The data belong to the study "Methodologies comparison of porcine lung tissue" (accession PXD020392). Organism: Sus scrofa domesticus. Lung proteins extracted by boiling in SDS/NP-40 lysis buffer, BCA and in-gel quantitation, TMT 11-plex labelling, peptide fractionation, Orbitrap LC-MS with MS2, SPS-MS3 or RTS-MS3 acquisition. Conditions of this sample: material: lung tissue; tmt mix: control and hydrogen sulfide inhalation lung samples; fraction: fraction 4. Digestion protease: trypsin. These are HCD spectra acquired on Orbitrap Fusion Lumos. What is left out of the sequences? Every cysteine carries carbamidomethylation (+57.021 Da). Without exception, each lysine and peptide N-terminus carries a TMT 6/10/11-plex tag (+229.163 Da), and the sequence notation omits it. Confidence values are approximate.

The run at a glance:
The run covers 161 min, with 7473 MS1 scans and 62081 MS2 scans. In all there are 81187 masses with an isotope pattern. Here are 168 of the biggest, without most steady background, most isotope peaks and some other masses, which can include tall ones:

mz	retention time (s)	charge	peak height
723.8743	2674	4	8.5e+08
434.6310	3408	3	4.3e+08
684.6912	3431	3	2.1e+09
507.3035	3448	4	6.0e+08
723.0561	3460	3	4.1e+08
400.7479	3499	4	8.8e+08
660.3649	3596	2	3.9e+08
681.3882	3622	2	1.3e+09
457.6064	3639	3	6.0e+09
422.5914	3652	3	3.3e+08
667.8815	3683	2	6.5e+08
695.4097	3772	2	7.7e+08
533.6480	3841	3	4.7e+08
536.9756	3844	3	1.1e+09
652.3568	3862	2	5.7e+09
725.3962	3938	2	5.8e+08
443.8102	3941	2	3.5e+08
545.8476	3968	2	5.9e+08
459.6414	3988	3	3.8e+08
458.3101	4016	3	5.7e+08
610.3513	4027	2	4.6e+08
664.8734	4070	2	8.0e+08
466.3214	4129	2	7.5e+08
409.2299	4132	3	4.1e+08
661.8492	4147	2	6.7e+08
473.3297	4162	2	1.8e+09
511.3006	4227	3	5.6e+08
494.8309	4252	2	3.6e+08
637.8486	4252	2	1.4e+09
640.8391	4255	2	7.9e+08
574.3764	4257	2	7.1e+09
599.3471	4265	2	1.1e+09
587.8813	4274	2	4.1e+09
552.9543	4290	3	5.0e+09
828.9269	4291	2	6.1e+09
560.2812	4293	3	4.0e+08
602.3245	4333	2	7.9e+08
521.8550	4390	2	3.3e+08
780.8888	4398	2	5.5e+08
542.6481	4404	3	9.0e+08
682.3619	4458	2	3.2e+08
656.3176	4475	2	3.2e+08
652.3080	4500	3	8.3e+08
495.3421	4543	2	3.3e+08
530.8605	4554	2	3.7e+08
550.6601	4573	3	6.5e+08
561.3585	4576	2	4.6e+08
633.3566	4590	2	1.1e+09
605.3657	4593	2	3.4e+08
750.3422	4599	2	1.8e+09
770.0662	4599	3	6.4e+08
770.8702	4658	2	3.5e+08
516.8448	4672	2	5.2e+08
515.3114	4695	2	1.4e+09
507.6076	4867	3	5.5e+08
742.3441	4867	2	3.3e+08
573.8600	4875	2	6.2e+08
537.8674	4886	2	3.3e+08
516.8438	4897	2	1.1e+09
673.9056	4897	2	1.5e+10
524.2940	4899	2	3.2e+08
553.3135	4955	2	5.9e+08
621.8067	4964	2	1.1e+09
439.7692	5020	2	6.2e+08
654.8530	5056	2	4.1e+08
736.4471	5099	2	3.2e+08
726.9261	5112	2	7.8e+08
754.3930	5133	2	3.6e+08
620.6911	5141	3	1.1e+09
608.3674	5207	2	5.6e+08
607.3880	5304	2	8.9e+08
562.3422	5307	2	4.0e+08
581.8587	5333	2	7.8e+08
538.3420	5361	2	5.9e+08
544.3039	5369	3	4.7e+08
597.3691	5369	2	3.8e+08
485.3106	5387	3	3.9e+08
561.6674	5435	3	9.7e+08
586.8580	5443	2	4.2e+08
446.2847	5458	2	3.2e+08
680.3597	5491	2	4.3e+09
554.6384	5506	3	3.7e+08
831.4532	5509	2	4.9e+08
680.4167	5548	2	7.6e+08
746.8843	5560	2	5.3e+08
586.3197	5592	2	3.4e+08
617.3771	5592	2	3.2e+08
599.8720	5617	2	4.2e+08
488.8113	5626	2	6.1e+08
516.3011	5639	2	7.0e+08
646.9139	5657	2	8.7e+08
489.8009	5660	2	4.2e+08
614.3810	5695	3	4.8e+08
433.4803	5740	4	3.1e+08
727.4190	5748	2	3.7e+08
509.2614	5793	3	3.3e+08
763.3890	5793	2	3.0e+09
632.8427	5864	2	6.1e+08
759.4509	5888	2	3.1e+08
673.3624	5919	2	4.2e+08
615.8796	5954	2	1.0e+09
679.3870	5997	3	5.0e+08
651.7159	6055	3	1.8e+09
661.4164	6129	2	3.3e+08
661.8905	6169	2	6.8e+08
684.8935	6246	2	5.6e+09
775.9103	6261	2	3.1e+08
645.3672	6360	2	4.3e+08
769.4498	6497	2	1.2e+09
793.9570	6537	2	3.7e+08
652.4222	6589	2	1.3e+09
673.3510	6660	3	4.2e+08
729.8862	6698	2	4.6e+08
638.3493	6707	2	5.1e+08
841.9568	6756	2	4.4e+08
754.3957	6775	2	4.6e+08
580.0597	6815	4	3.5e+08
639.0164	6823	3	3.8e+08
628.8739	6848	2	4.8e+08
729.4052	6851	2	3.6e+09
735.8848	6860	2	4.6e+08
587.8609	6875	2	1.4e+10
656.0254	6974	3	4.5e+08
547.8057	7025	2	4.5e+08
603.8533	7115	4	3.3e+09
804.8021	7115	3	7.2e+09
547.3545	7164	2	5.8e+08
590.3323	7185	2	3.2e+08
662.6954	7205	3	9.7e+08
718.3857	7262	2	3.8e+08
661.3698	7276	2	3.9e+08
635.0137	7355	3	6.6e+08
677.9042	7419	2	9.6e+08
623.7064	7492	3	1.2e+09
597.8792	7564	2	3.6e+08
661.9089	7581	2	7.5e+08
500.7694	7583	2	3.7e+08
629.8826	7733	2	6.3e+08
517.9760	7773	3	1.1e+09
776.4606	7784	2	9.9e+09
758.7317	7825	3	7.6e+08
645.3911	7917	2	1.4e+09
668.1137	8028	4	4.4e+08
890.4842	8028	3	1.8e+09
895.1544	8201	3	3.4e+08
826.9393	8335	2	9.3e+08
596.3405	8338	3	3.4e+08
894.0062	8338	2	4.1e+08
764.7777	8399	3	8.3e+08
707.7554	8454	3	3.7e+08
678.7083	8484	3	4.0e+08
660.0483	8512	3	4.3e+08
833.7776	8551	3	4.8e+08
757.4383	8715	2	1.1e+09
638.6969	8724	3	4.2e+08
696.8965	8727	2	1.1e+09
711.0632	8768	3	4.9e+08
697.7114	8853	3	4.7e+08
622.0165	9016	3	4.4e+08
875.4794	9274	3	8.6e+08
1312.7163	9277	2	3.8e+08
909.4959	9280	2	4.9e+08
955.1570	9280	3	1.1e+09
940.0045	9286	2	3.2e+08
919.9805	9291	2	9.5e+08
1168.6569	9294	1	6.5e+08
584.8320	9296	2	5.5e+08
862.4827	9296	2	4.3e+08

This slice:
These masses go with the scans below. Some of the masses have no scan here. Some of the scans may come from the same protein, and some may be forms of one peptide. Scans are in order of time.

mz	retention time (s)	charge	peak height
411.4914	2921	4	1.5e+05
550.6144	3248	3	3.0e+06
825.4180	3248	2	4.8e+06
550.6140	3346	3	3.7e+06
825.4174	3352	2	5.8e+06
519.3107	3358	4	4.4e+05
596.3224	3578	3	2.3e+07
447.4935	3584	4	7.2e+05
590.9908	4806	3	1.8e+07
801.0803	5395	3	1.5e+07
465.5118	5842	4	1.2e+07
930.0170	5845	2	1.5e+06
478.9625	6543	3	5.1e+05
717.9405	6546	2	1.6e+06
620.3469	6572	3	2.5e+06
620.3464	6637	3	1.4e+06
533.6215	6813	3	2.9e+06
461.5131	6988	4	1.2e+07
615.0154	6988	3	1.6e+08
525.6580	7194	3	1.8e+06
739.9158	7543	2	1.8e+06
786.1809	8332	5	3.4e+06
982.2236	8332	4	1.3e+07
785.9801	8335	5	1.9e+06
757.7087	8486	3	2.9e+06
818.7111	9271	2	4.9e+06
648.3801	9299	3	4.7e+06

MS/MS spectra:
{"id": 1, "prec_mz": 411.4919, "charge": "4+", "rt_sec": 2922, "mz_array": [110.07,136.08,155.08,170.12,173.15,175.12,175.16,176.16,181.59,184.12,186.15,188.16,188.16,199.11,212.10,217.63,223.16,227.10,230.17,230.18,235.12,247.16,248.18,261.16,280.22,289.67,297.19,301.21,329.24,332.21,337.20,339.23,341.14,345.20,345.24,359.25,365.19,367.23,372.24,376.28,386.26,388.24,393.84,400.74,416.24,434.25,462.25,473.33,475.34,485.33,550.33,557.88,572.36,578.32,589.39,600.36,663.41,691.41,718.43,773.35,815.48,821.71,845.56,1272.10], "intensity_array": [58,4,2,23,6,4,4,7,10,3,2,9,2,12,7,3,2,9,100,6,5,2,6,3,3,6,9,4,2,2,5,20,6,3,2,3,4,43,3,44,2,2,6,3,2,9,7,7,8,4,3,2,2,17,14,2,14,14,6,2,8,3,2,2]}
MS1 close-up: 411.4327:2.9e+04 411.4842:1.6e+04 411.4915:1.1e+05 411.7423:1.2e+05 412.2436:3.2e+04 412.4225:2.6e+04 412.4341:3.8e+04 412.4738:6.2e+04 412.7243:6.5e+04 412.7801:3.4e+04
Peptide call: HPGGLHPENVK, near certain
Explained peaks: 110.07 is imm(H); 155.08 is int(PG); 184.12 is b1(2+); 199.11 is int(PE-CO); 212.10 is int(PGG); 227.10 is int(PE); 230.17 is intact tag; 235.12 is int(HP); 261.16 is b3(2+); 289.67 is b4(2+); 339.23 is a1; 341.14 is int(PEN); 359.25 is y1-NH3; 365.19 is int(GGLH); 367.23 is b1; 376.28 is y1; 462.25 is int(PGGLH); 475.34 is y2; 550.33 is a4; 572.36 is y3-NH3; 578.32 is b4; 589.39 is y3; 663.41 is a5; 691.41 is b5; 718.43 is y4; 815.48 is y5

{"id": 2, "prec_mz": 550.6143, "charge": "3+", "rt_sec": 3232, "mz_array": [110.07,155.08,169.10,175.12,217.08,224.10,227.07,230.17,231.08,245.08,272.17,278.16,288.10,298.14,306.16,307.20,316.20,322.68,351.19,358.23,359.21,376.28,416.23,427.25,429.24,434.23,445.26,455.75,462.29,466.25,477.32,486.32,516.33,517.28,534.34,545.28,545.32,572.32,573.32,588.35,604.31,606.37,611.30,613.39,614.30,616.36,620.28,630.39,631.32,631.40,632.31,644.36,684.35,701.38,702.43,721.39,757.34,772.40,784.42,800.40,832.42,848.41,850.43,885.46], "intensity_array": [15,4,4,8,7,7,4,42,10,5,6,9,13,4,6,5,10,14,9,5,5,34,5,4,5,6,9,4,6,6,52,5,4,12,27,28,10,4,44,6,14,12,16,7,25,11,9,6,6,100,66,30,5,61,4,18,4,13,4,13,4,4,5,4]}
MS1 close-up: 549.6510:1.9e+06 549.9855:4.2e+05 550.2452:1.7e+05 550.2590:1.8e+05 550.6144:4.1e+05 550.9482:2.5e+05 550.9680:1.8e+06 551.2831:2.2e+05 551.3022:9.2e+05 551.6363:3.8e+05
Peptide call: EGESPAEN(deam)ETK, near certain
Explained peaks: 230.17 is intact tag; 298.14 is int(PAE); 359.21 is b1; 376.28 is y1; 416.23 is b2; 477.32 is y2; 517.28 is a3; 545.28 is b3; 588.35 is y3-H2O; 604.31 is a4; 606.37 is y3; 614.30 is b4-H2O; 632.31 is b4; 721.39 is y4; 772.40 is a6; 800.40 is b6; 832.42 is y5-H2O; 850.43 is y5

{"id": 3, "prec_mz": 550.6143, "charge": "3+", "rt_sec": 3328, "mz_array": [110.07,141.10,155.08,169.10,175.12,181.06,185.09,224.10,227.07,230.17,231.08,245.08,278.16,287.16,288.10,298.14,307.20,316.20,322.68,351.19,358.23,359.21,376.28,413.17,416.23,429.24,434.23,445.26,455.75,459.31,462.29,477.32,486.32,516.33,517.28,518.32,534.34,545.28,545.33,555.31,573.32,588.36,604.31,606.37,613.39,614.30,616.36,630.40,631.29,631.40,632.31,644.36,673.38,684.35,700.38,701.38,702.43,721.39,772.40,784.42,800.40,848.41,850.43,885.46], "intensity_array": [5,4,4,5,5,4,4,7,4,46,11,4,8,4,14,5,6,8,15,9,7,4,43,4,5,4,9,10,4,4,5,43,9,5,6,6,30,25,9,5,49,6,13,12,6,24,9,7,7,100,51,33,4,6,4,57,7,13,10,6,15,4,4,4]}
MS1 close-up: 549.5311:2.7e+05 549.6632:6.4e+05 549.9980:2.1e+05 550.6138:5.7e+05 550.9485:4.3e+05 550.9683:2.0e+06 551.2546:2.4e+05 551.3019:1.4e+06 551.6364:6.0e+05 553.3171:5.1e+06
Same precursor as scan 2, but 2 min later. Recurring here: that scan's b3, b4, b6, y1, y2, y3, y4 and y5.
Peptide call: EGESPAEN(deam)ETK, near certain
Explained peaks: 230.17 is intact tag; 298.14 is int(PAE); 359.21 is b1; 376.28 is y1; 413.17 is int(PAEN(deam)); 416.23 is b2; 459.31 is y2-H2O; 477.32 is y2; 517.28 is a3; 545.28 is b3; 588.36 is y3-H2O; 604.31 is a4; 606.37 is y3; 614.30 is b4-H2O; 632.31 is b4; 721.39 is y4; 772.40 is a6; 800.40 is b6; 850.43 is y5

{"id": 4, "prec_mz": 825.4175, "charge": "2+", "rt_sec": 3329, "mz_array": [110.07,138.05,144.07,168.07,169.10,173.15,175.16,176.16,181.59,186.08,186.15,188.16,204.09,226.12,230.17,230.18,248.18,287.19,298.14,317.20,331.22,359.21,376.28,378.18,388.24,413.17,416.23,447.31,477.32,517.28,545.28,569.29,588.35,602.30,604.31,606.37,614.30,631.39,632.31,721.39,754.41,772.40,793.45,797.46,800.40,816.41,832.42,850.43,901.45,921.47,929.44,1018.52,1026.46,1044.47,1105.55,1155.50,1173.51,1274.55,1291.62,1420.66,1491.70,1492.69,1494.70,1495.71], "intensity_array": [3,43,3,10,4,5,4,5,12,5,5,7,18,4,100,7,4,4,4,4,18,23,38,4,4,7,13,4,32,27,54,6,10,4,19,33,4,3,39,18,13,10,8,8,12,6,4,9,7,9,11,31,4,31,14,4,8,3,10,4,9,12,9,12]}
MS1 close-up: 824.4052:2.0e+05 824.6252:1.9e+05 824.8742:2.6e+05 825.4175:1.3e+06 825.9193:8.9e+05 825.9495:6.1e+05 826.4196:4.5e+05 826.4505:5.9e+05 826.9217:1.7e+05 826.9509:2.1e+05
Same neutral mass as scan 2, in a different charge state, but 2 min later. Shared peaks include scan 2's b3, b4, b6, y1, y2, y3, y4 and y5.
Peptide call: EGESPAEN(deam)ETK, near certain
Explained peaks: 169.10 is int(PA); 230.17 is intact tag; 298.14 is int(PAE); 331.22 is a1; 359.21 is b1; 376.28 is y1; 388.24 is a2; 413.17 is int(PAEN(deam)); 416.23 is b2; 477.32 is y2; 517.28 is a3; 545.28 is b3; 588.35 is y3-H2O; 604.31 is a4; 606.37 is y3; 614.30 is b4-H2O; 632.31 is b4; 721.39 is y4; 772.40 is a6; 800.40 is b6; 816.41 is prec-H2O(2+); 832.42 is y5-H2O; 850.43 is y5; 901.45 is a7; 921.47 is y6; 929.44 is b7; 1018.52 is y7; 1026.46 is b8-H2O; 1044.47 is b8; 1105.55 is y8; 1155.50 is b9-H2O; 1173.51 is b9; 1274.55 is b10; 1291.62 is y10

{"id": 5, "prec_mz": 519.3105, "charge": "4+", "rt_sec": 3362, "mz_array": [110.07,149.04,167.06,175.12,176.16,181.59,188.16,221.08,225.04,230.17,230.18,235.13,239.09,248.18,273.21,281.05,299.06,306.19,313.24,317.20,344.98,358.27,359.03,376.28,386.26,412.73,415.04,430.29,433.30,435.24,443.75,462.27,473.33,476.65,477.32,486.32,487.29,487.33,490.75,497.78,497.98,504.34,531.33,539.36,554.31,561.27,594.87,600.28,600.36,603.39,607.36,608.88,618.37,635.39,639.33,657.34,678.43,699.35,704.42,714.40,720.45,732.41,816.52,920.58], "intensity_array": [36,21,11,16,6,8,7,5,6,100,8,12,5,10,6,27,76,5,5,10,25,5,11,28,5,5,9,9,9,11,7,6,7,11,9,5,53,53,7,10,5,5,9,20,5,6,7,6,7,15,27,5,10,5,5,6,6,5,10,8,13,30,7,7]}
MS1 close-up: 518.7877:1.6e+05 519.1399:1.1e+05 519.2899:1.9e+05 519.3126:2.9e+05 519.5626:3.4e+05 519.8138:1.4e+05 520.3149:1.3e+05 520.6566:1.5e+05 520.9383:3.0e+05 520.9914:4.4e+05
Peptide call: SLTSNHQKISSGK, near certain
Explained peaks: 110.07 is imm(H); 230.17 is intact tag; 317.20 is b1; 358.27 is y1-H2O; 376.28 is y1; 430.29 is b2; 433.30 is y2; 435.24 is b6(2+); 490.75 is b7-NH3(2+); 531.33 is b3; 539.36 is y6(2+); 594.87 is y7-NH3(2+); 600.36 is b4-H2O; 603.39 is y7(2+); 607.36 is y4; 618.37 is b4; 704.42 is a5; 714.40 is b5-H2O; 720.45 is y5; 732.41 is b5

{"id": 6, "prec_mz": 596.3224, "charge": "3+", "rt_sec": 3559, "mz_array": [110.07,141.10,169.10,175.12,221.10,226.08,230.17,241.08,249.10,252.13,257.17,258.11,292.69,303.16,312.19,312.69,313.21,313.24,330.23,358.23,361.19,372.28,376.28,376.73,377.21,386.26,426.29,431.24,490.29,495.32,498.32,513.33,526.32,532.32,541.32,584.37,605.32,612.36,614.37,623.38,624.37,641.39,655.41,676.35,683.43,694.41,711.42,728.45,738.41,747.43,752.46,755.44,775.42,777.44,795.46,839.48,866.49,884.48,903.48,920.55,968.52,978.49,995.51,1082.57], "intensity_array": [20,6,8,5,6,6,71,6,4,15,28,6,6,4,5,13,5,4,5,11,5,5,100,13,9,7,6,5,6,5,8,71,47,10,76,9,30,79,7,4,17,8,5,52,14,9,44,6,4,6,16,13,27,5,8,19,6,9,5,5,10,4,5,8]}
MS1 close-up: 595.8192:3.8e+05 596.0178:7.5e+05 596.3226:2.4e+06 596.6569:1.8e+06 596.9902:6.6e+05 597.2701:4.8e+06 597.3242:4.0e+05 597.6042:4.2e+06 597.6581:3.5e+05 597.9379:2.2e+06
Peptide call: M(ox)LDAVQENQHK, near certain
Explained peaks: 110.07 is imm(H); 230.17 is intact tag; 257.17 is y2(2+); 258.11 is int(QE); 312.69 is y3-NH3(2+); 376.28 is y1; 377.21 is b1; 426.29 is b2-CH4SO; 490.29 is b2; 495.32 is y2-H2O; 513.33 is y2; 541.32 is b3-CH4SO; 605.32 is b3; 612.36 is b4-CH4SO; 623.38 is y3-H2O; 624.37 is y3-NH3; 641.39 is y3; 676.35 is b4; 711.42 is b5-CH4SO; 738.41 is y4-NH3; 747.43 is a5; 755.44 is y4; 775.42 is b5; 839.48 is b6-CH4SO; 884.48 is y5; 903.48 is b6; 968.52 is b7-CH4SO; 995.51 is y6-NH3; 1082.57 is b8-CH4SO

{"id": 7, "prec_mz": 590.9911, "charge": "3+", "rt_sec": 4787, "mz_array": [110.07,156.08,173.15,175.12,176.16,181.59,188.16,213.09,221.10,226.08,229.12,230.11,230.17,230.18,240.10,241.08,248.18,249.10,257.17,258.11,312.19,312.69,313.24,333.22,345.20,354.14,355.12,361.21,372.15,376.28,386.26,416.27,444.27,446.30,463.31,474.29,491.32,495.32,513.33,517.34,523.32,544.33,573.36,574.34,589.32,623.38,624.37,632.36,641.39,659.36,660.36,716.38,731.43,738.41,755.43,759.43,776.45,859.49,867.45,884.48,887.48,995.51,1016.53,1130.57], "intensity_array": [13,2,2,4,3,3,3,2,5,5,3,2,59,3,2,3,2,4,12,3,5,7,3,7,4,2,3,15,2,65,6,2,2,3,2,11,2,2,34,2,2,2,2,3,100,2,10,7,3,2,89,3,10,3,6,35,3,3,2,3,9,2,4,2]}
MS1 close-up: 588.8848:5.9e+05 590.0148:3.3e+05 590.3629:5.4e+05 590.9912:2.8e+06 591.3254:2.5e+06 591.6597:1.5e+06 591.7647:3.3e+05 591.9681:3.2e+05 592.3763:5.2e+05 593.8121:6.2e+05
Compared with scan 6, this peptide measures about 15.99 Da lighter. The peaks in common include that scan's y1, y2, y2(2+), y3, y4 and y5. Shifted by that mass: that scan's b1 to 361.21, b2 to 474.29, b3 to 589.32, b4 to 660.36, b5 to 759.43.
Peptide call: MLDAVQENQHK, near certain
Explained peaks: 110.07 is imm(H); 229.12 is int(LD); 230.11 is int(QE-CO); 230.17 is intact tag; 240.10 is int(QE-H2O); 257.17 is y2(2+); 258.11 is int(QE); 312.69 is y3-NH3(2+); 333.22 is a1; 354.14 is int(QEN-H2O); 361.21 is b1; 372.15 is int(QEN); 376.28 is y1; 446.30 is a2; 474.29 is b2; 495.32 is y2-H2O; 513.33 is y2; 589.32 is b3; 623.38 is y3-H2O; 624.37 is y3-NH3; 632.36 is a4; 641.39 is y3; 660.36 is b4; 731.43 is a5; 738.41 is y4-NH3; 755.43 is y4; 759.43 is b5; 859.49 is a6; 867.45 is y5-NH3; 884.48 is y5; 887.48 is b6; 995.51 is y6-NH3; 1016.53 is b7; 1130.57 is b8

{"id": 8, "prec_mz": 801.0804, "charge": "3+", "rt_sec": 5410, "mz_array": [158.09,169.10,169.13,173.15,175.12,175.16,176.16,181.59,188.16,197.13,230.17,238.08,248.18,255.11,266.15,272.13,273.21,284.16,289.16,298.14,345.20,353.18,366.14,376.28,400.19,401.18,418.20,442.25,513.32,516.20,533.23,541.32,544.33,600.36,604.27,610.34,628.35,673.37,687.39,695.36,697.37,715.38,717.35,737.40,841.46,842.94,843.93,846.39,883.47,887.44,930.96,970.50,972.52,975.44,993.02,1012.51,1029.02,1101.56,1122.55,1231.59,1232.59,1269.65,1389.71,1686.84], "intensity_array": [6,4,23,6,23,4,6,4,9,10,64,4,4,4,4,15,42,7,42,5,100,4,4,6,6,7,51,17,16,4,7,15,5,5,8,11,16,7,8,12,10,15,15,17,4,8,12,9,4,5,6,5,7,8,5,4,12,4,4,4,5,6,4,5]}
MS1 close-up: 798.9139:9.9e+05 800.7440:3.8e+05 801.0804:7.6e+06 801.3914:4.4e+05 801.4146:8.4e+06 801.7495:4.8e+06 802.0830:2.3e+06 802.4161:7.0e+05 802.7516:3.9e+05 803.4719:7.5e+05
Peptide call: DPVSSPAEGKEELADENR, near certain
Explained peaks: 158.09 is y1-NH3; 169.10 is int(PA); 169.13 is int(PV-CO); 175.12 is y1; 197.13 is int(PV); 230.17 is intact tag; 266.15 is int(PVS-H2O); 272.13 is y2-NH3; 284.16 is int(PVS); 289.16 is y2; 298.14 is int(PAE); 345.20 is b1; 400.19 is y3-H2O; 401.18 is y3-NH3; 418.20 is y3; 442.25 is b2; 513.32 is a3; 516.20 is y4-NH3; 533.23 is y4; 541.32 is b3; 544.33 is int(EGK); 600.36 is a4; 604.27 is y5; 610.34 is b4-H2O; 628.35 is b4; 673.37 is int(EGKE); 687.39 is a5; 695.36 is y10(2+); 697.37 is b5-H2O; 715.38 is b5; 717.35 is y6; 841.46 is int(PAEGKE); 842.94 is b12(2+); 843.93 is y13(2+); 846.39 is y7; 883.47 is b7; 887.44 is y14(2+); 930.96 is y15(2+); 975.44 is y8; 1012.51 is b8; 1029.02 is y17(2+); 1389.71 is y10; 1686.84 is y13

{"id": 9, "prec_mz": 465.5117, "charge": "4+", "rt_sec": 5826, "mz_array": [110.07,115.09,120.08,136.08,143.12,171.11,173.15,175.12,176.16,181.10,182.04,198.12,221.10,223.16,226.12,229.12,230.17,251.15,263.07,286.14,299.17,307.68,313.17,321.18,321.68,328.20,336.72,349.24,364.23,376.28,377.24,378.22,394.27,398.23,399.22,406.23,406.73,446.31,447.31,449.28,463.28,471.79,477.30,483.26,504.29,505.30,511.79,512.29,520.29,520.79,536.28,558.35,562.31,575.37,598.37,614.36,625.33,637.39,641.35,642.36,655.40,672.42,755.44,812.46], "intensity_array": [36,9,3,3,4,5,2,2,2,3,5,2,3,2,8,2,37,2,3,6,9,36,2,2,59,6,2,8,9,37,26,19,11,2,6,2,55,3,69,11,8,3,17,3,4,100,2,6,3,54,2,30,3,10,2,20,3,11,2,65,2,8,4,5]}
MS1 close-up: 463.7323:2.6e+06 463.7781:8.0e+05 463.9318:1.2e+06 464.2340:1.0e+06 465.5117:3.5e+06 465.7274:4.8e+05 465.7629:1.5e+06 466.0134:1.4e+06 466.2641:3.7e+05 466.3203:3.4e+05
Peptide call: FQHLGLDM(ox)PQAK, near certain
Explained peaks: 110.07 is imm(H); 120.08 is imm(F); 143.12 is int(LG-CO); 171.11 is int(LG); 198.12 is int(PQ-CO); 223.16 is int(HL-CO); 226.12 is int(PQ); 229.12 is int(LD); 230.17 is intact tag; 251.15 is int(HL); 263.07 is int(DM(ox)); 286.14 is int(GLD); 313.17 is b3-NH3(2+); 321.68 is b3(2+); 328.20 is y4-NH3(2+); 336.72 is y4(2+); 349.24 is a1; 376.28 is y1; 377.24 is b1; 378.22 is b4(2+); 399.22 is int(LGLD); 406.73 is b5(2+); 447.31 is y2; 463.28 is b6(2+); 477.30 is a2; 505.30 is b2; 511.79 is b7-H2O(2+); 520.79 is b7(2+); 558.35 is y3-NH3; 575.37 is y3; 614.36 is a3; 625.33 is b3-NH3; 642.36 is b3; 655.40 is y4-NH3; 672.42 is y4; 755.44 is b4; 812.46 is b5

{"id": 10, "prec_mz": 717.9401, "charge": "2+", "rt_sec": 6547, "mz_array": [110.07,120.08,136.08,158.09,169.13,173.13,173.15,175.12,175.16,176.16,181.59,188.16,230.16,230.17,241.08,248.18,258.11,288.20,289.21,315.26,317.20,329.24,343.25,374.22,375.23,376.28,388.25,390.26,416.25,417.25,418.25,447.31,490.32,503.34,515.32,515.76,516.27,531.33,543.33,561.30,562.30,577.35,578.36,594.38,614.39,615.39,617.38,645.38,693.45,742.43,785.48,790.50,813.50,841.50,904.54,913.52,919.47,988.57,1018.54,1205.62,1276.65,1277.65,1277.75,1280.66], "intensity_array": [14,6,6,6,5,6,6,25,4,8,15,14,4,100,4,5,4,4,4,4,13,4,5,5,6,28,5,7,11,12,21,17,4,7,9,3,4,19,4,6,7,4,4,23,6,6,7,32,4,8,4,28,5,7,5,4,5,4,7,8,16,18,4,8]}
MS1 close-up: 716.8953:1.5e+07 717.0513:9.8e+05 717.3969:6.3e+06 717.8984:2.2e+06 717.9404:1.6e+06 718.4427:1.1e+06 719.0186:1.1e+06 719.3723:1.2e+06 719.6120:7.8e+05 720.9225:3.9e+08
Peptide call: STLNPVFAK, near certain
Explained peaks: 120.08 is imm(F); 230.17 is intact tag; 289.21 is a1; 317.20 is b1; 376.28 is y1; 390.26 is a2; 418.25 is b2; 447.31 is y2; 503.34 is a3; 531.33 is b3; 577.35 is y3-NH3; 594.38 is y3; 617.38 is a4; 645.38 is b4; 693.45 is y4; 742.43 is b5; 790.50 is y5; 813.50 is a6; 841.50 is b6; 904.54 is y6; 988.57 is b7

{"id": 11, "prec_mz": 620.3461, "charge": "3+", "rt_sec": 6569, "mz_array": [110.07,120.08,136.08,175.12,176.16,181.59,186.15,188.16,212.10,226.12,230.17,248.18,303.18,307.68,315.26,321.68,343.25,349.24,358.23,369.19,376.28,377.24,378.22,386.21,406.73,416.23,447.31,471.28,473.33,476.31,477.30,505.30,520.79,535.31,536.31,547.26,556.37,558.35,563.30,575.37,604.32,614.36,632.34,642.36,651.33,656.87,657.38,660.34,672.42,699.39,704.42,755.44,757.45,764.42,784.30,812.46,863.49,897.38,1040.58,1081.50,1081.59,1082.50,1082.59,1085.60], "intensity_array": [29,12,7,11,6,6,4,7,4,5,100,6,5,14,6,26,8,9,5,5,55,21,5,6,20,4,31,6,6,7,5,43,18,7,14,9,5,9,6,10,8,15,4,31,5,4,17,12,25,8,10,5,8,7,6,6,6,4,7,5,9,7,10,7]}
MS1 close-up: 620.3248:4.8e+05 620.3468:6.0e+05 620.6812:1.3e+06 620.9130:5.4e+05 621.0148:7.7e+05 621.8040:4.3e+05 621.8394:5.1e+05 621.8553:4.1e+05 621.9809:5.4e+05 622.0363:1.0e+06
Same neutral mass as scan 9, in a different charge state, but 12 min later. Recurring here: that scan's b4(2+), b5, b5(2+), b7(2+), y1, y2, y3 and y4.
Peptide call: FQHLGLDM(ox)PQAK, near certain
Explained peaks: 110.07 is imm(H); 120.08 is imm(F); 226.12 is int(PQ); 230.17 is intact tag; 321.68 is b3(2+); 349.24 is a1; 376.28 is y1; 377.24 is b1; 378.22 is b4(2+); 406.73 is b5(2+); 447.31 is y2; 477.30 is a2; 505.30 is b2; 520.79 is b7(2+); 558.35 is y3-NH3; 575.37 is y3; 614.36 is a3; 642.36 is b3; 672.42 is y4; 755.44 is b4; 812.46 is b5; 1040.58 is b7

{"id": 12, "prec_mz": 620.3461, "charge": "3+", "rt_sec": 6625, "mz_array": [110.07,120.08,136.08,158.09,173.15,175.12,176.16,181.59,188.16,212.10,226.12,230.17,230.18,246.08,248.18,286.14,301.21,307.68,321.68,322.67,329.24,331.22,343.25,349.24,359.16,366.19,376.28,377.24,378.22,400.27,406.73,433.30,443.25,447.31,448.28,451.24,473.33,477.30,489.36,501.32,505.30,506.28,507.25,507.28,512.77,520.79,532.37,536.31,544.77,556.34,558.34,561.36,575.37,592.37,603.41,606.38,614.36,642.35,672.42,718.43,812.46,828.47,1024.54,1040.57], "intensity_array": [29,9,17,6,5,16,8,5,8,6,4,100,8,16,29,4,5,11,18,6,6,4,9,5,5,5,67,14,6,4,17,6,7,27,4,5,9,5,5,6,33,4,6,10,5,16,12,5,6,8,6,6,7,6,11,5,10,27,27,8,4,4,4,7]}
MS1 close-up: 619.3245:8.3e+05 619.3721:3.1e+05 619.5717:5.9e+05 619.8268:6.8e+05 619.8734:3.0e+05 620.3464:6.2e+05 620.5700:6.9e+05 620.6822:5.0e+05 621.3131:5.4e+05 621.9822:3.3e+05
The same precursor as scan 11. The peaks in common include scan 11's b5, b5(2+), b7, b7(2+), y1, y2, y3 and y4.
Peptide call: FQHLGLDM(ox)PQAK, near certain
Explained peaks: 110.07 is imm(H); 120.08 is imm(F); 226.12 is int(PQ); 230.17 is intact tag; 286.14 is int(GLD); 321.68 is b3(2+); 349.24 is a1; 376.28 is y1; 377.24 is b1; 378.22 is b4(2+); 406.73 is b5(2+); 447.31 is y2; 477.30 is a2; 505.30 is b2; 520.79 is b7(2+); 558.34 is y3-NH3; 575.37 is y3; 614.36 is a3; 642.35 is b3; 672.42 is y4; 812.46 is b5; 1040.57 is b7

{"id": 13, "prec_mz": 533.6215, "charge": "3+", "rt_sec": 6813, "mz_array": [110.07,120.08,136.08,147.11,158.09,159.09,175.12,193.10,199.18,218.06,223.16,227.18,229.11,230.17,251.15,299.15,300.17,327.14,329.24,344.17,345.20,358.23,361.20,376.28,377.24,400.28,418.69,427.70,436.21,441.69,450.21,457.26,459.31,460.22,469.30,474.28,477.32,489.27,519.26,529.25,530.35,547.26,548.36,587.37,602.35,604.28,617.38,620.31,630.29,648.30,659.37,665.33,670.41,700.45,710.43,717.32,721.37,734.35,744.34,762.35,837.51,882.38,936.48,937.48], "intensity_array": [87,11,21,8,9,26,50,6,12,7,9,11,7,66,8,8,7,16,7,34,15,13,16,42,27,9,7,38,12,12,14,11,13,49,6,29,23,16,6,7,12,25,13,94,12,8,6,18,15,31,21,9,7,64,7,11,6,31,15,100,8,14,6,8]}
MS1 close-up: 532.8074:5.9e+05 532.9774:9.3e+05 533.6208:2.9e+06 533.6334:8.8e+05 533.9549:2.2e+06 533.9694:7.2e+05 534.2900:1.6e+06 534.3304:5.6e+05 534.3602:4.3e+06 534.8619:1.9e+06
Peptide call: DDSTNHLLLWR, near certain
Explained peaks: 110.07 is imm(H); 158.09 is y1-NH3; 159.09 is imm(W); 175.12 is y1; 199.18 is int(LL-CO); 223.16 is int(HL-CO); 227.18 is int(LL); 230.17 is intact tag; 251.15 is int(HL); 300.17 is int(LW); 344.17 is y2-NH3; 345.20 is b1; 361.20 is y2; 441.69 is b6-NH3(2+); 450.21 is b6(2+); 457.26 is y3-NH3; 460.22 is b2; 474.28 is y3; 519.26 is a3; 529.25 is b3-H2O; 547.26 is b3; 587.37 is y4; 620.31 is a4; 630.29 is b4-H2O; 648.30 is b4; 700.45 is y5; 734.35 is a5; 744.34 is b5-H2O; 762.35 is b5; 837.51 is y6; 882.38 is b6-NH3

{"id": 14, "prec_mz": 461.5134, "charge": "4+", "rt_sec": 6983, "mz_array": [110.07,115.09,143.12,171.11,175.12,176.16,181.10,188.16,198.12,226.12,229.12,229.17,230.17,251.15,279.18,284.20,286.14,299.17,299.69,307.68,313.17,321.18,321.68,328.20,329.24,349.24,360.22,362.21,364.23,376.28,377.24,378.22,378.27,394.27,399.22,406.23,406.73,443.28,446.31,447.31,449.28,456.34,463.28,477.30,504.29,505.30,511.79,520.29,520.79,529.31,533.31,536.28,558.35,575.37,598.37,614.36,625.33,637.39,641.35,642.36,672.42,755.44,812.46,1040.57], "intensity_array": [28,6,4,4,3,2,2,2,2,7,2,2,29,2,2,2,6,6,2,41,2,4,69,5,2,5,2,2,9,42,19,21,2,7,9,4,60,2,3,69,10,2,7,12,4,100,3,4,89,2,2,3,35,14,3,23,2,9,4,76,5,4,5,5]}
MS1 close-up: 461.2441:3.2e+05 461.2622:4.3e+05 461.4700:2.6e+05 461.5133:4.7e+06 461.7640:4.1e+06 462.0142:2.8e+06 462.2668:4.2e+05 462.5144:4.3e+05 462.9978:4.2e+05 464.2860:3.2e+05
Compared with scan 11, the neutral mass is about 15.99 Da lighter. Recurring here: scan 11's b5, b5(2+), b7, b7(2+), y1, y2, y3 and y4.
Peptide call: FQHLGLDMPQAK, near certain
Explained peaks: 110.07 is imm(H); 143.12 is int(LG-CO); 171.11 is int(LG); 198.12 is int(PQ-CO); 226.12 is int(PQ); 229.12 is int(LD); 230.17 is intact tag; 251.15 is int(HL); 284.20 is int(LGL); 286.14 is int(GLD); 313.17 is b3-NH3(2+); 321.68 is b3(2+); 328.20 is y4-NH3(2+); 349.24 is a1; 376.28 is y1; 377.24 is b1; 378.22 is b4(2+); 399.22 is int(LGLD); 406.73 is b5(2+); 447.31 is y2; 463.28 is b6(2+); 477.30 is a2; 505.30 is b2; 511.79 is b7-H2O(2+); 520.79 is b7(2+); 558.35 is y3-NH3; 575.37 is y3; 614.36 is a3; 625.33 is b3-NH3; 642.36 is b3; 672.42 is y4; 755.44 is b4; 812.46 is b5; 1040.57 is b7

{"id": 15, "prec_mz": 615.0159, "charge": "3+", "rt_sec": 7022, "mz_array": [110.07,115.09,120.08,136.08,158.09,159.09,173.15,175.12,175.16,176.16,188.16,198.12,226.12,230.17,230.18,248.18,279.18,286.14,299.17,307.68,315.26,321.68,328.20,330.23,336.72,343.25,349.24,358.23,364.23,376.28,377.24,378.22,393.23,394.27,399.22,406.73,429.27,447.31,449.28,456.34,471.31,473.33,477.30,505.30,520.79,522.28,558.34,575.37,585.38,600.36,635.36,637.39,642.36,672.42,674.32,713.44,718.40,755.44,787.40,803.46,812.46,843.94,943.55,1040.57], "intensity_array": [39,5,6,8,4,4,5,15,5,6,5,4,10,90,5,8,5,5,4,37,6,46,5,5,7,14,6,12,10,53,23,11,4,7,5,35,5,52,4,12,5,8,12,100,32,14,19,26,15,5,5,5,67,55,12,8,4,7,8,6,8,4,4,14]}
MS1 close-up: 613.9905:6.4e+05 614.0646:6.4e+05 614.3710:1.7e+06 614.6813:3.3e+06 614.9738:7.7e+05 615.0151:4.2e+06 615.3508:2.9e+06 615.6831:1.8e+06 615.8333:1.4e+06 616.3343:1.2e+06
The same neutral mass as scan 14, at another charge. Shared peaks include that scan's b5, b5(2+), b7, b7(2+), y1, y2, y3 and y4.
Peptide call: FQHLGLDMPQAK, near certain
Explained peaks: 110.07 is imm(H); 120.08 is imm(F); 198.12 is int(PQ-CO); 226.12 is int(PQ); 230.17 is intact tag; 286.14 is int(GLD); 321.68 is b3(2+); 328.20 is y4-NH3(2+); 336.72 is y4(2+); 349.24 is a1; 376.28 is y1; 377.24 is b1; 378.22 is b4(2+); 399.22 is int(LGLD); 406.73 is b5(2+); 447.31 is y2; 477.30 is a2; 505.30 is b2; 520.79 is b7(2+); 558.34 is y3-NH3; 575.37 is y3; 642.36 is b3; 672.42 is y4; 755.44 is b4; 803.46 is y5; 812.46 is b5; 1040.57 is b7

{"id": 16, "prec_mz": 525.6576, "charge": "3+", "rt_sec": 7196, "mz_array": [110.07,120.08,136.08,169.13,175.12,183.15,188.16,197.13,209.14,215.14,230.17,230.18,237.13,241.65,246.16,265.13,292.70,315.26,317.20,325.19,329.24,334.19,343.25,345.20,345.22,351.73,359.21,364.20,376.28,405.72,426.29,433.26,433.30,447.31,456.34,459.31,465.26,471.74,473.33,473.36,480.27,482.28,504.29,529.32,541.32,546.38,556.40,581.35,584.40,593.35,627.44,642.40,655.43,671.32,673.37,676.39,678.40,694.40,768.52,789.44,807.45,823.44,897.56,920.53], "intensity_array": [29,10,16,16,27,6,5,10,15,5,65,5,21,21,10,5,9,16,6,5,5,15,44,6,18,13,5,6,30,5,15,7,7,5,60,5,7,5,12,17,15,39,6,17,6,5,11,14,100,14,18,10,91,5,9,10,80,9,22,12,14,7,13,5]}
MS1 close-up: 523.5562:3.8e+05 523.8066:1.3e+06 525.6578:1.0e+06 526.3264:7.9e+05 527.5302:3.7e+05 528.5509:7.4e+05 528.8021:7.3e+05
Peptide call: LLQALEPVHVAR, near certain
Explained peaks: 110.07 is imm(H); 169.13 is int(PV-CO); 175.12 is y1; 197.13 is int(PV); 209.14 is int(VH-CO); 230.17 is intact tag; 237.13 is int(VH); 241.65 is y4(2+); 246.16 is y2; 315.26 is a1; 334.19 is int(PVH); 343.25 is b1; 345.22 is y3; 433.26 is int(PVHV); 456.34 is b2; 465.26 is y4-NH3; 482.28 is y4; 504.29 is int(PVHVA); 556.40 is a3; 581.35 is y5; 584.40 is b3; 627.44 is a4; 655.43 is b4; 678.40 is y6; 768.52 is b5; 789.44 is y7-H2O; 807.45 is y7; 897.56 is b6; 920.53 is y8

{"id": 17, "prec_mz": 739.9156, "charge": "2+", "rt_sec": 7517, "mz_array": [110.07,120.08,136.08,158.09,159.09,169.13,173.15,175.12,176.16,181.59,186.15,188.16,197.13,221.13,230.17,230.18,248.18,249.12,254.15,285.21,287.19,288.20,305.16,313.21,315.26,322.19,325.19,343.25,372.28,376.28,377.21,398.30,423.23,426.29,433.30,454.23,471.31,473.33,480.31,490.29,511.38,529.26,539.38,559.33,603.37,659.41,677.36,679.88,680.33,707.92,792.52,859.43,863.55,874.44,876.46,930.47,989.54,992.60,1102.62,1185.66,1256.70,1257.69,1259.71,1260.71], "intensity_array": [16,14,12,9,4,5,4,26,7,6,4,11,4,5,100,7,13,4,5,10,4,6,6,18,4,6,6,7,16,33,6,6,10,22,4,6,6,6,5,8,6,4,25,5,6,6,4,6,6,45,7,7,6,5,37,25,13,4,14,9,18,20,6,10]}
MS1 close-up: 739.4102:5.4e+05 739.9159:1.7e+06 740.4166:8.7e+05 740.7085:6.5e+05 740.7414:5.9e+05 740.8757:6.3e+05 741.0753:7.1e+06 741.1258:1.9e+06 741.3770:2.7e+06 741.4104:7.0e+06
Peptide call: no peptide assigned

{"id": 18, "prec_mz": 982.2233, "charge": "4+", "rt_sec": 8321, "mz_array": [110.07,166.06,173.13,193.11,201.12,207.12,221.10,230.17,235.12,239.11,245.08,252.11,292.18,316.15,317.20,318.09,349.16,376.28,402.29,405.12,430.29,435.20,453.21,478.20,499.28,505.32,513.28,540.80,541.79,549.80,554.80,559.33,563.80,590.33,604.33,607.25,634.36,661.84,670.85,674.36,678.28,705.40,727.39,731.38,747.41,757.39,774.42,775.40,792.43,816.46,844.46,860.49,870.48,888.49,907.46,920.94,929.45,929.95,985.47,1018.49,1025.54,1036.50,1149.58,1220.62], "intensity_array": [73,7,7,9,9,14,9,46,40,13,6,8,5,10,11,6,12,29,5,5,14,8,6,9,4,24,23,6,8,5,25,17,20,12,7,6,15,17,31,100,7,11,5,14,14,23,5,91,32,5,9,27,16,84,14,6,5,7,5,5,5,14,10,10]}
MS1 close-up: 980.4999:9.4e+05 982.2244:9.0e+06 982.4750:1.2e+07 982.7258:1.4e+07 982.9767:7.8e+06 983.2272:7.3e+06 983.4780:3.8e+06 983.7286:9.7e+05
Peptide call: SLEDTLHTVDLSSDDELPHNEEALEDSAEEK, near certain
Explained peaks: 110.07 is imm(H); 173.13 is int(TV-CO); 201.12 is int(TV); 207.12 is int(PH-CO); 221.10 is int(HT-H2O); 230.17 is intact tag; 235.12 is int(PH); 239.11 is int(HT); 245.08 is int(ED); 252.11 is int(HN); 316.15 is int(TVD); 317.20 is b1; 318.09 is int(SDD); 349.16 is int(PHN); 376.28 is y1; 402.29 is a2; 405.12 is int(SSDD); 430.29 is b2; 453.21 is int(HTVD); 478.20 is int(PHNE); 505.32 is y2; 513.28 is b7(2+); 554.80 is b8-H2O(2+); 559.33 is b3; 563.80 is b8(2+); 604.33 is b9-H2O(2+); 607.25 is int(PHNEE); 634.36 is y3; 661.84 is b10-H2O(2+); 670.85 is b10(2+); 674.36 is b4; 678.28 is int(PHNEEA); 705.40 is y4; 727.39 is b11(2+); 747.41 is a5; 757.39 is b5-H2O; 774.42 is y5-H2O; 775.40 is b5; 792.43 is y5; 860.49 is a6; 870.48 is b6-H2O; 888.49 is b6; 907.46 is y6; 929.45 is b15(2+); 929.95 is b15(2+)+i; 1018.49 is y7-H2O; 1025.54 is b7; 1036.50 is y7; 1149.58 is y8; 1220.62 is y9

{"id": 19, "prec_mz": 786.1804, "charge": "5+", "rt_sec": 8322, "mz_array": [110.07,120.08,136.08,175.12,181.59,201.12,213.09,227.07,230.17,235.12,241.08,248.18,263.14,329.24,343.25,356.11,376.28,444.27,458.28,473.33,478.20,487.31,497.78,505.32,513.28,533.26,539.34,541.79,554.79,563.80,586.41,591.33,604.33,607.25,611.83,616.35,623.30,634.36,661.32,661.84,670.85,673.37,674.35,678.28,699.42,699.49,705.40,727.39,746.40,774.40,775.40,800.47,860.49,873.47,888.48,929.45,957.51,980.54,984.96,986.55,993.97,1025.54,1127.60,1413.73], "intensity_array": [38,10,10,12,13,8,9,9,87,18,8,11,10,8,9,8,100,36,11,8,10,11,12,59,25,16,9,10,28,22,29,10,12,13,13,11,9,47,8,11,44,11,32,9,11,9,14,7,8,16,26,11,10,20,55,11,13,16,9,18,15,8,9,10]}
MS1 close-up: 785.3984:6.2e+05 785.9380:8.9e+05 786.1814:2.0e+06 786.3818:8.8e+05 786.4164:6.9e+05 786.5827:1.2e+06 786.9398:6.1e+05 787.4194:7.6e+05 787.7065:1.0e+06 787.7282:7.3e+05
Peptide call: SLEDTLHTVDLSSDDELPHNEEALEDSAEEK via the M+1 peak, very likely
Explained peaks: 110.07 is imm(H); 201.12 is int(TV); 230.17 is intact tag; 235.12 is int(PH); 376.28 is y1; 478.20 is int(PHNE); 487.31 is y2-H2O; 505.32 is y2; 513.28 is b7(2+); 554.79 is b8-H2O(2+); 563.80 is b8(2+); 604.33 is b9-H2O(2+); 607.25 is int(PHNEE); 616.35 is y3-H2O; 634.36 is y3; 661.84 is b10-H2O(2+); 670.85 is b10(2+); 674.35 is b4; 678.28 is int(PHNEEA); 705.40 is y4; 727.39 is b11(2+); 775.40 is b5; 860.49 is a6; 888.48 is b6; 929.45 is b15(2+); 984.96 is b16-H2O(2+); 993.97 is b16(2+); 1025.54 is b7

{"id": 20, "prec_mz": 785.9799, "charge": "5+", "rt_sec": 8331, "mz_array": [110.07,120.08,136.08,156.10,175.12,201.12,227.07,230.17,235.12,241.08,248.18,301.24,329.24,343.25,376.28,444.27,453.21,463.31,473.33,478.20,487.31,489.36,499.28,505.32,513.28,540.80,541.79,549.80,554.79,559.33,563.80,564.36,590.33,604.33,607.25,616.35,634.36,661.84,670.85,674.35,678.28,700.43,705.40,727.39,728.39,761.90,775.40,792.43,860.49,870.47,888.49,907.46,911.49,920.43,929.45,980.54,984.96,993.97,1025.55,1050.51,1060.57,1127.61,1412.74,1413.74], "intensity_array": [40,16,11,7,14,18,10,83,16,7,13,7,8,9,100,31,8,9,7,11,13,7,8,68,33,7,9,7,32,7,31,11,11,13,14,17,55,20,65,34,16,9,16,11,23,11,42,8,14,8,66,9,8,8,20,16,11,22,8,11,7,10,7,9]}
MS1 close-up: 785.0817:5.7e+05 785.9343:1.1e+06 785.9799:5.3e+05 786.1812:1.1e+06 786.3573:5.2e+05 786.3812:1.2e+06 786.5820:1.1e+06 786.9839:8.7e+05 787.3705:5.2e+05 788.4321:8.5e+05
The same neutral mass as scan 18, in a different charge state and at about the same time. Shared peaks include scan 18's b11(2+), b15(2+), y1, y2, y3, y4, y5 and y6.
Peptide call: SLEDTLHTVDLSSDDELPHNEEALEDSAEEK, near certain
Explained peaks: 110.07 is imm(H); 201.12 is int(TV); 230.17 is intact tag; 235.12 is int(PH); 376.28 is y1; 453.21 is int(HTVD); 478.20 is int(PHNE); 487.31 is y2-H2O; 505.32 is y2; 513.28 is b7(2+); 554.79 is b8-H2O(2+); 559.33 is b3; 563.80 is b8(2+); 604.33 is b9-H2O(2+); 607.25 is int(PHNEE); 616.35 is y3-H2O; 634.36 is y3; 661.84 is b10-H2O(2+); 670.85 is b10(2+); 674.35 is b4; 678.28 is int(PHNEEA); 705.40 is y4; 727.39 is b11(2+); 761.90 is b12-H2O(2+); 775.40 is b5; 792.43 is y5; 860.49 is a6; 870.47 is b6-H2O; 888.49 is b6; 907.46 is y6; 929.45 is b15(2+); 984.96 is b16-H2O(2+); 993.97 is b16(2+); 1025.55 is b7; 1050.51 is b17(2+)

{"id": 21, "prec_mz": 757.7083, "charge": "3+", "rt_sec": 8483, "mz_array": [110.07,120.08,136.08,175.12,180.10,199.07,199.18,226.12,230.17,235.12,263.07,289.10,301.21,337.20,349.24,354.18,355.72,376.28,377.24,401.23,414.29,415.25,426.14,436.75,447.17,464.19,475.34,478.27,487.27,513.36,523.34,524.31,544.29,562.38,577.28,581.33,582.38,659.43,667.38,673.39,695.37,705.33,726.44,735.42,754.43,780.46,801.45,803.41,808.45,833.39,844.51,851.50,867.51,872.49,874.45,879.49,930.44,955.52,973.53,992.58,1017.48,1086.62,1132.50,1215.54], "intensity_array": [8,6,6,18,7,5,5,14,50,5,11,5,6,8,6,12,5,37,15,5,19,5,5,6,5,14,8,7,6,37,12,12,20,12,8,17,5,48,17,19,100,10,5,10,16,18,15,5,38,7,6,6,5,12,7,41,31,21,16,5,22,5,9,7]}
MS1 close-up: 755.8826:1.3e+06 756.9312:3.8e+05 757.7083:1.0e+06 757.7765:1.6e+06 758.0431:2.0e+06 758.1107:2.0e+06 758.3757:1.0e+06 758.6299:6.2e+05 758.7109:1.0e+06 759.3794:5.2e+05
Peptide call: FFGNLAIM(ox)DSPQQICER, near certain
Explained peaks: 120.08 is imm(F); 175.12 is y1; 230.17 is intact tag; 349.24 is a1; 354.18 is int(PQQ); 377.24 is b1; 447.17 is y3-NH3; 464.19 is y3; 524.31 is b2; 577.28 is y4; 581.33 is b3; 667.38 is a4; 695.37 is b4; 705.33 is y5; 780.46 is a5; 808.45 is b5; 833.39 is y6; 851.50 is a6; 879.49 is b6; 930.44 is y7; 992.58 is b7; 1017.48 is y8; 1132.50 is y9; 1215.54 is y10-CH4SO
Probably mixed in: AIVCQATLIIDGQPSVK, 3+, precursor 757.78. Ions: 376.28 is y1; 414.29 is b2; 475.34 is y2; 513.36 is b3; 562.38 is y3; 659.43 is y4; 673.39 is b4; 801.45 is b5; 844.51 is y6; 872.49 is b6; 973.53 is b7; 1086.62 is b8

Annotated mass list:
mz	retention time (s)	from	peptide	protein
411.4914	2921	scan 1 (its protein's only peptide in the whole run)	HPGGLHPENVK	CDK14 (rests on one peptide)
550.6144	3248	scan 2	EGESPAEN(deam)ETK	Serum deprivation-response protein (A0A8D0IRC1)
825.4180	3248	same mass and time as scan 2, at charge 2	EGESPAEN(deam)ETK	Serum deprivation-response protein (A0A8D0IRC1)
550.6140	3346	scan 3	EGESPAEN(deam)ETK	Serum deprivation-response protein (A0A8D0IRC1)
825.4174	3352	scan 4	EGESPAEN(deam)ETK	Serum deprivation-response protein (A0A8D0IRC1)
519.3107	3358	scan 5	SLTSNHQKISSGK	Serum deprivation-response protein (A0A8D0IRC1)
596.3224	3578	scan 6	M(ox)LDAVQENQHK	Serum deprivation-response protein (A0A8D0IRC1)
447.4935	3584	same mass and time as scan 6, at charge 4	M(ox)LDAVQENQHK	Serum deprivation-response protein (A0A8D0IRC1)
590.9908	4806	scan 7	MLDAVQENQHK	Serum deprivation-response protein (A0A8D0IRC1)
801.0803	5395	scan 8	DPVSSPAEGKEELADENR	Serum deprivation-response protein (A0A8D0IRC1)
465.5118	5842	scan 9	FQHLGLDM(ox)PQAK	Serum deprivation-response protein (A0A8D0IRC1)
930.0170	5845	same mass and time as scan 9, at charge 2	FQHLGLDM(ox)PQAK	Serum deprivation-response protein (A0A8D0IRC1)
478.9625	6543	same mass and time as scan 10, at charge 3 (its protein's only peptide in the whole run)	STLNPVFAK	Sulfate transporter (A0A4X1T6U1) (rests on one peptide)
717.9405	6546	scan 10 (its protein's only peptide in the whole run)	STLNPVFAK	Sulfate transporter (A0A4X1T6U1) (rests on one peptide)
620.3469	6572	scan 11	FQHLGLDM(ox)PQAK	Serum deprivation-response protein (A0A8D0IRC1)
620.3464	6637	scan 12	FQHLGLDM(ox)PQAK	Serum deprivation-response protein (A0A8D0IRC1)
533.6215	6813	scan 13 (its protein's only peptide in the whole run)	DDSTNHLLLWR	Rho guanine nucleotide exchange factor 17 (A0A8D0ZJ75) (rests on one peptide)
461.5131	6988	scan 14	FQHLGLDMPQAK	Serum deprivation-response protein (A0A8D0IRC1)
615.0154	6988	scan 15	FQHLGLDMPQAK	Serum deprivation-response protein (A0A8D0IRC1)
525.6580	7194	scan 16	LLQALEPVHVAR	PSMD5
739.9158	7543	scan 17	unassigned	-
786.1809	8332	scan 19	SLEDTLHTVDLSSDDELPHNEEALEDSAEEK via the M+1 peak	Serum deprivation-response protein (A0A8D0IRC1)
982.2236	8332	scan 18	SLEDTLHTVDLSSDDELPHNEEALEDSAEEK	Serum deprivation-response protein (A0A8D0IRC1)
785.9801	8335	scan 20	SLEDTLHTVDLSSDDELPHNEEALEDSAEEK	Serum deprivation-response protein (A0A8D0IRC1)
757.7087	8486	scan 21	FFGNLAIM(ox)DSPQQICER	PSMD5
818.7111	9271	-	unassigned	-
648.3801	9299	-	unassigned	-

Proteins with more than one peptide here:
- Scans 2, 3, 4, 5, 6, 7, 8, 9, 11, 12, 14, 15, 18, 19 and 20: 6 peptides of Serum deprivation-response protein (A0A8D0IRC1). These scans cover residues 11-22, 68-78, 174-222, 274-286 and 304-314 of its 424 residues.
- Scans 16 and 21: 2 peptides of 26S proteasome non-ATPase regulatory subunit 5 (PSMD5, A0A4X1UT36). These scans cover residues 71-82 and 276-292 of its 504 residues.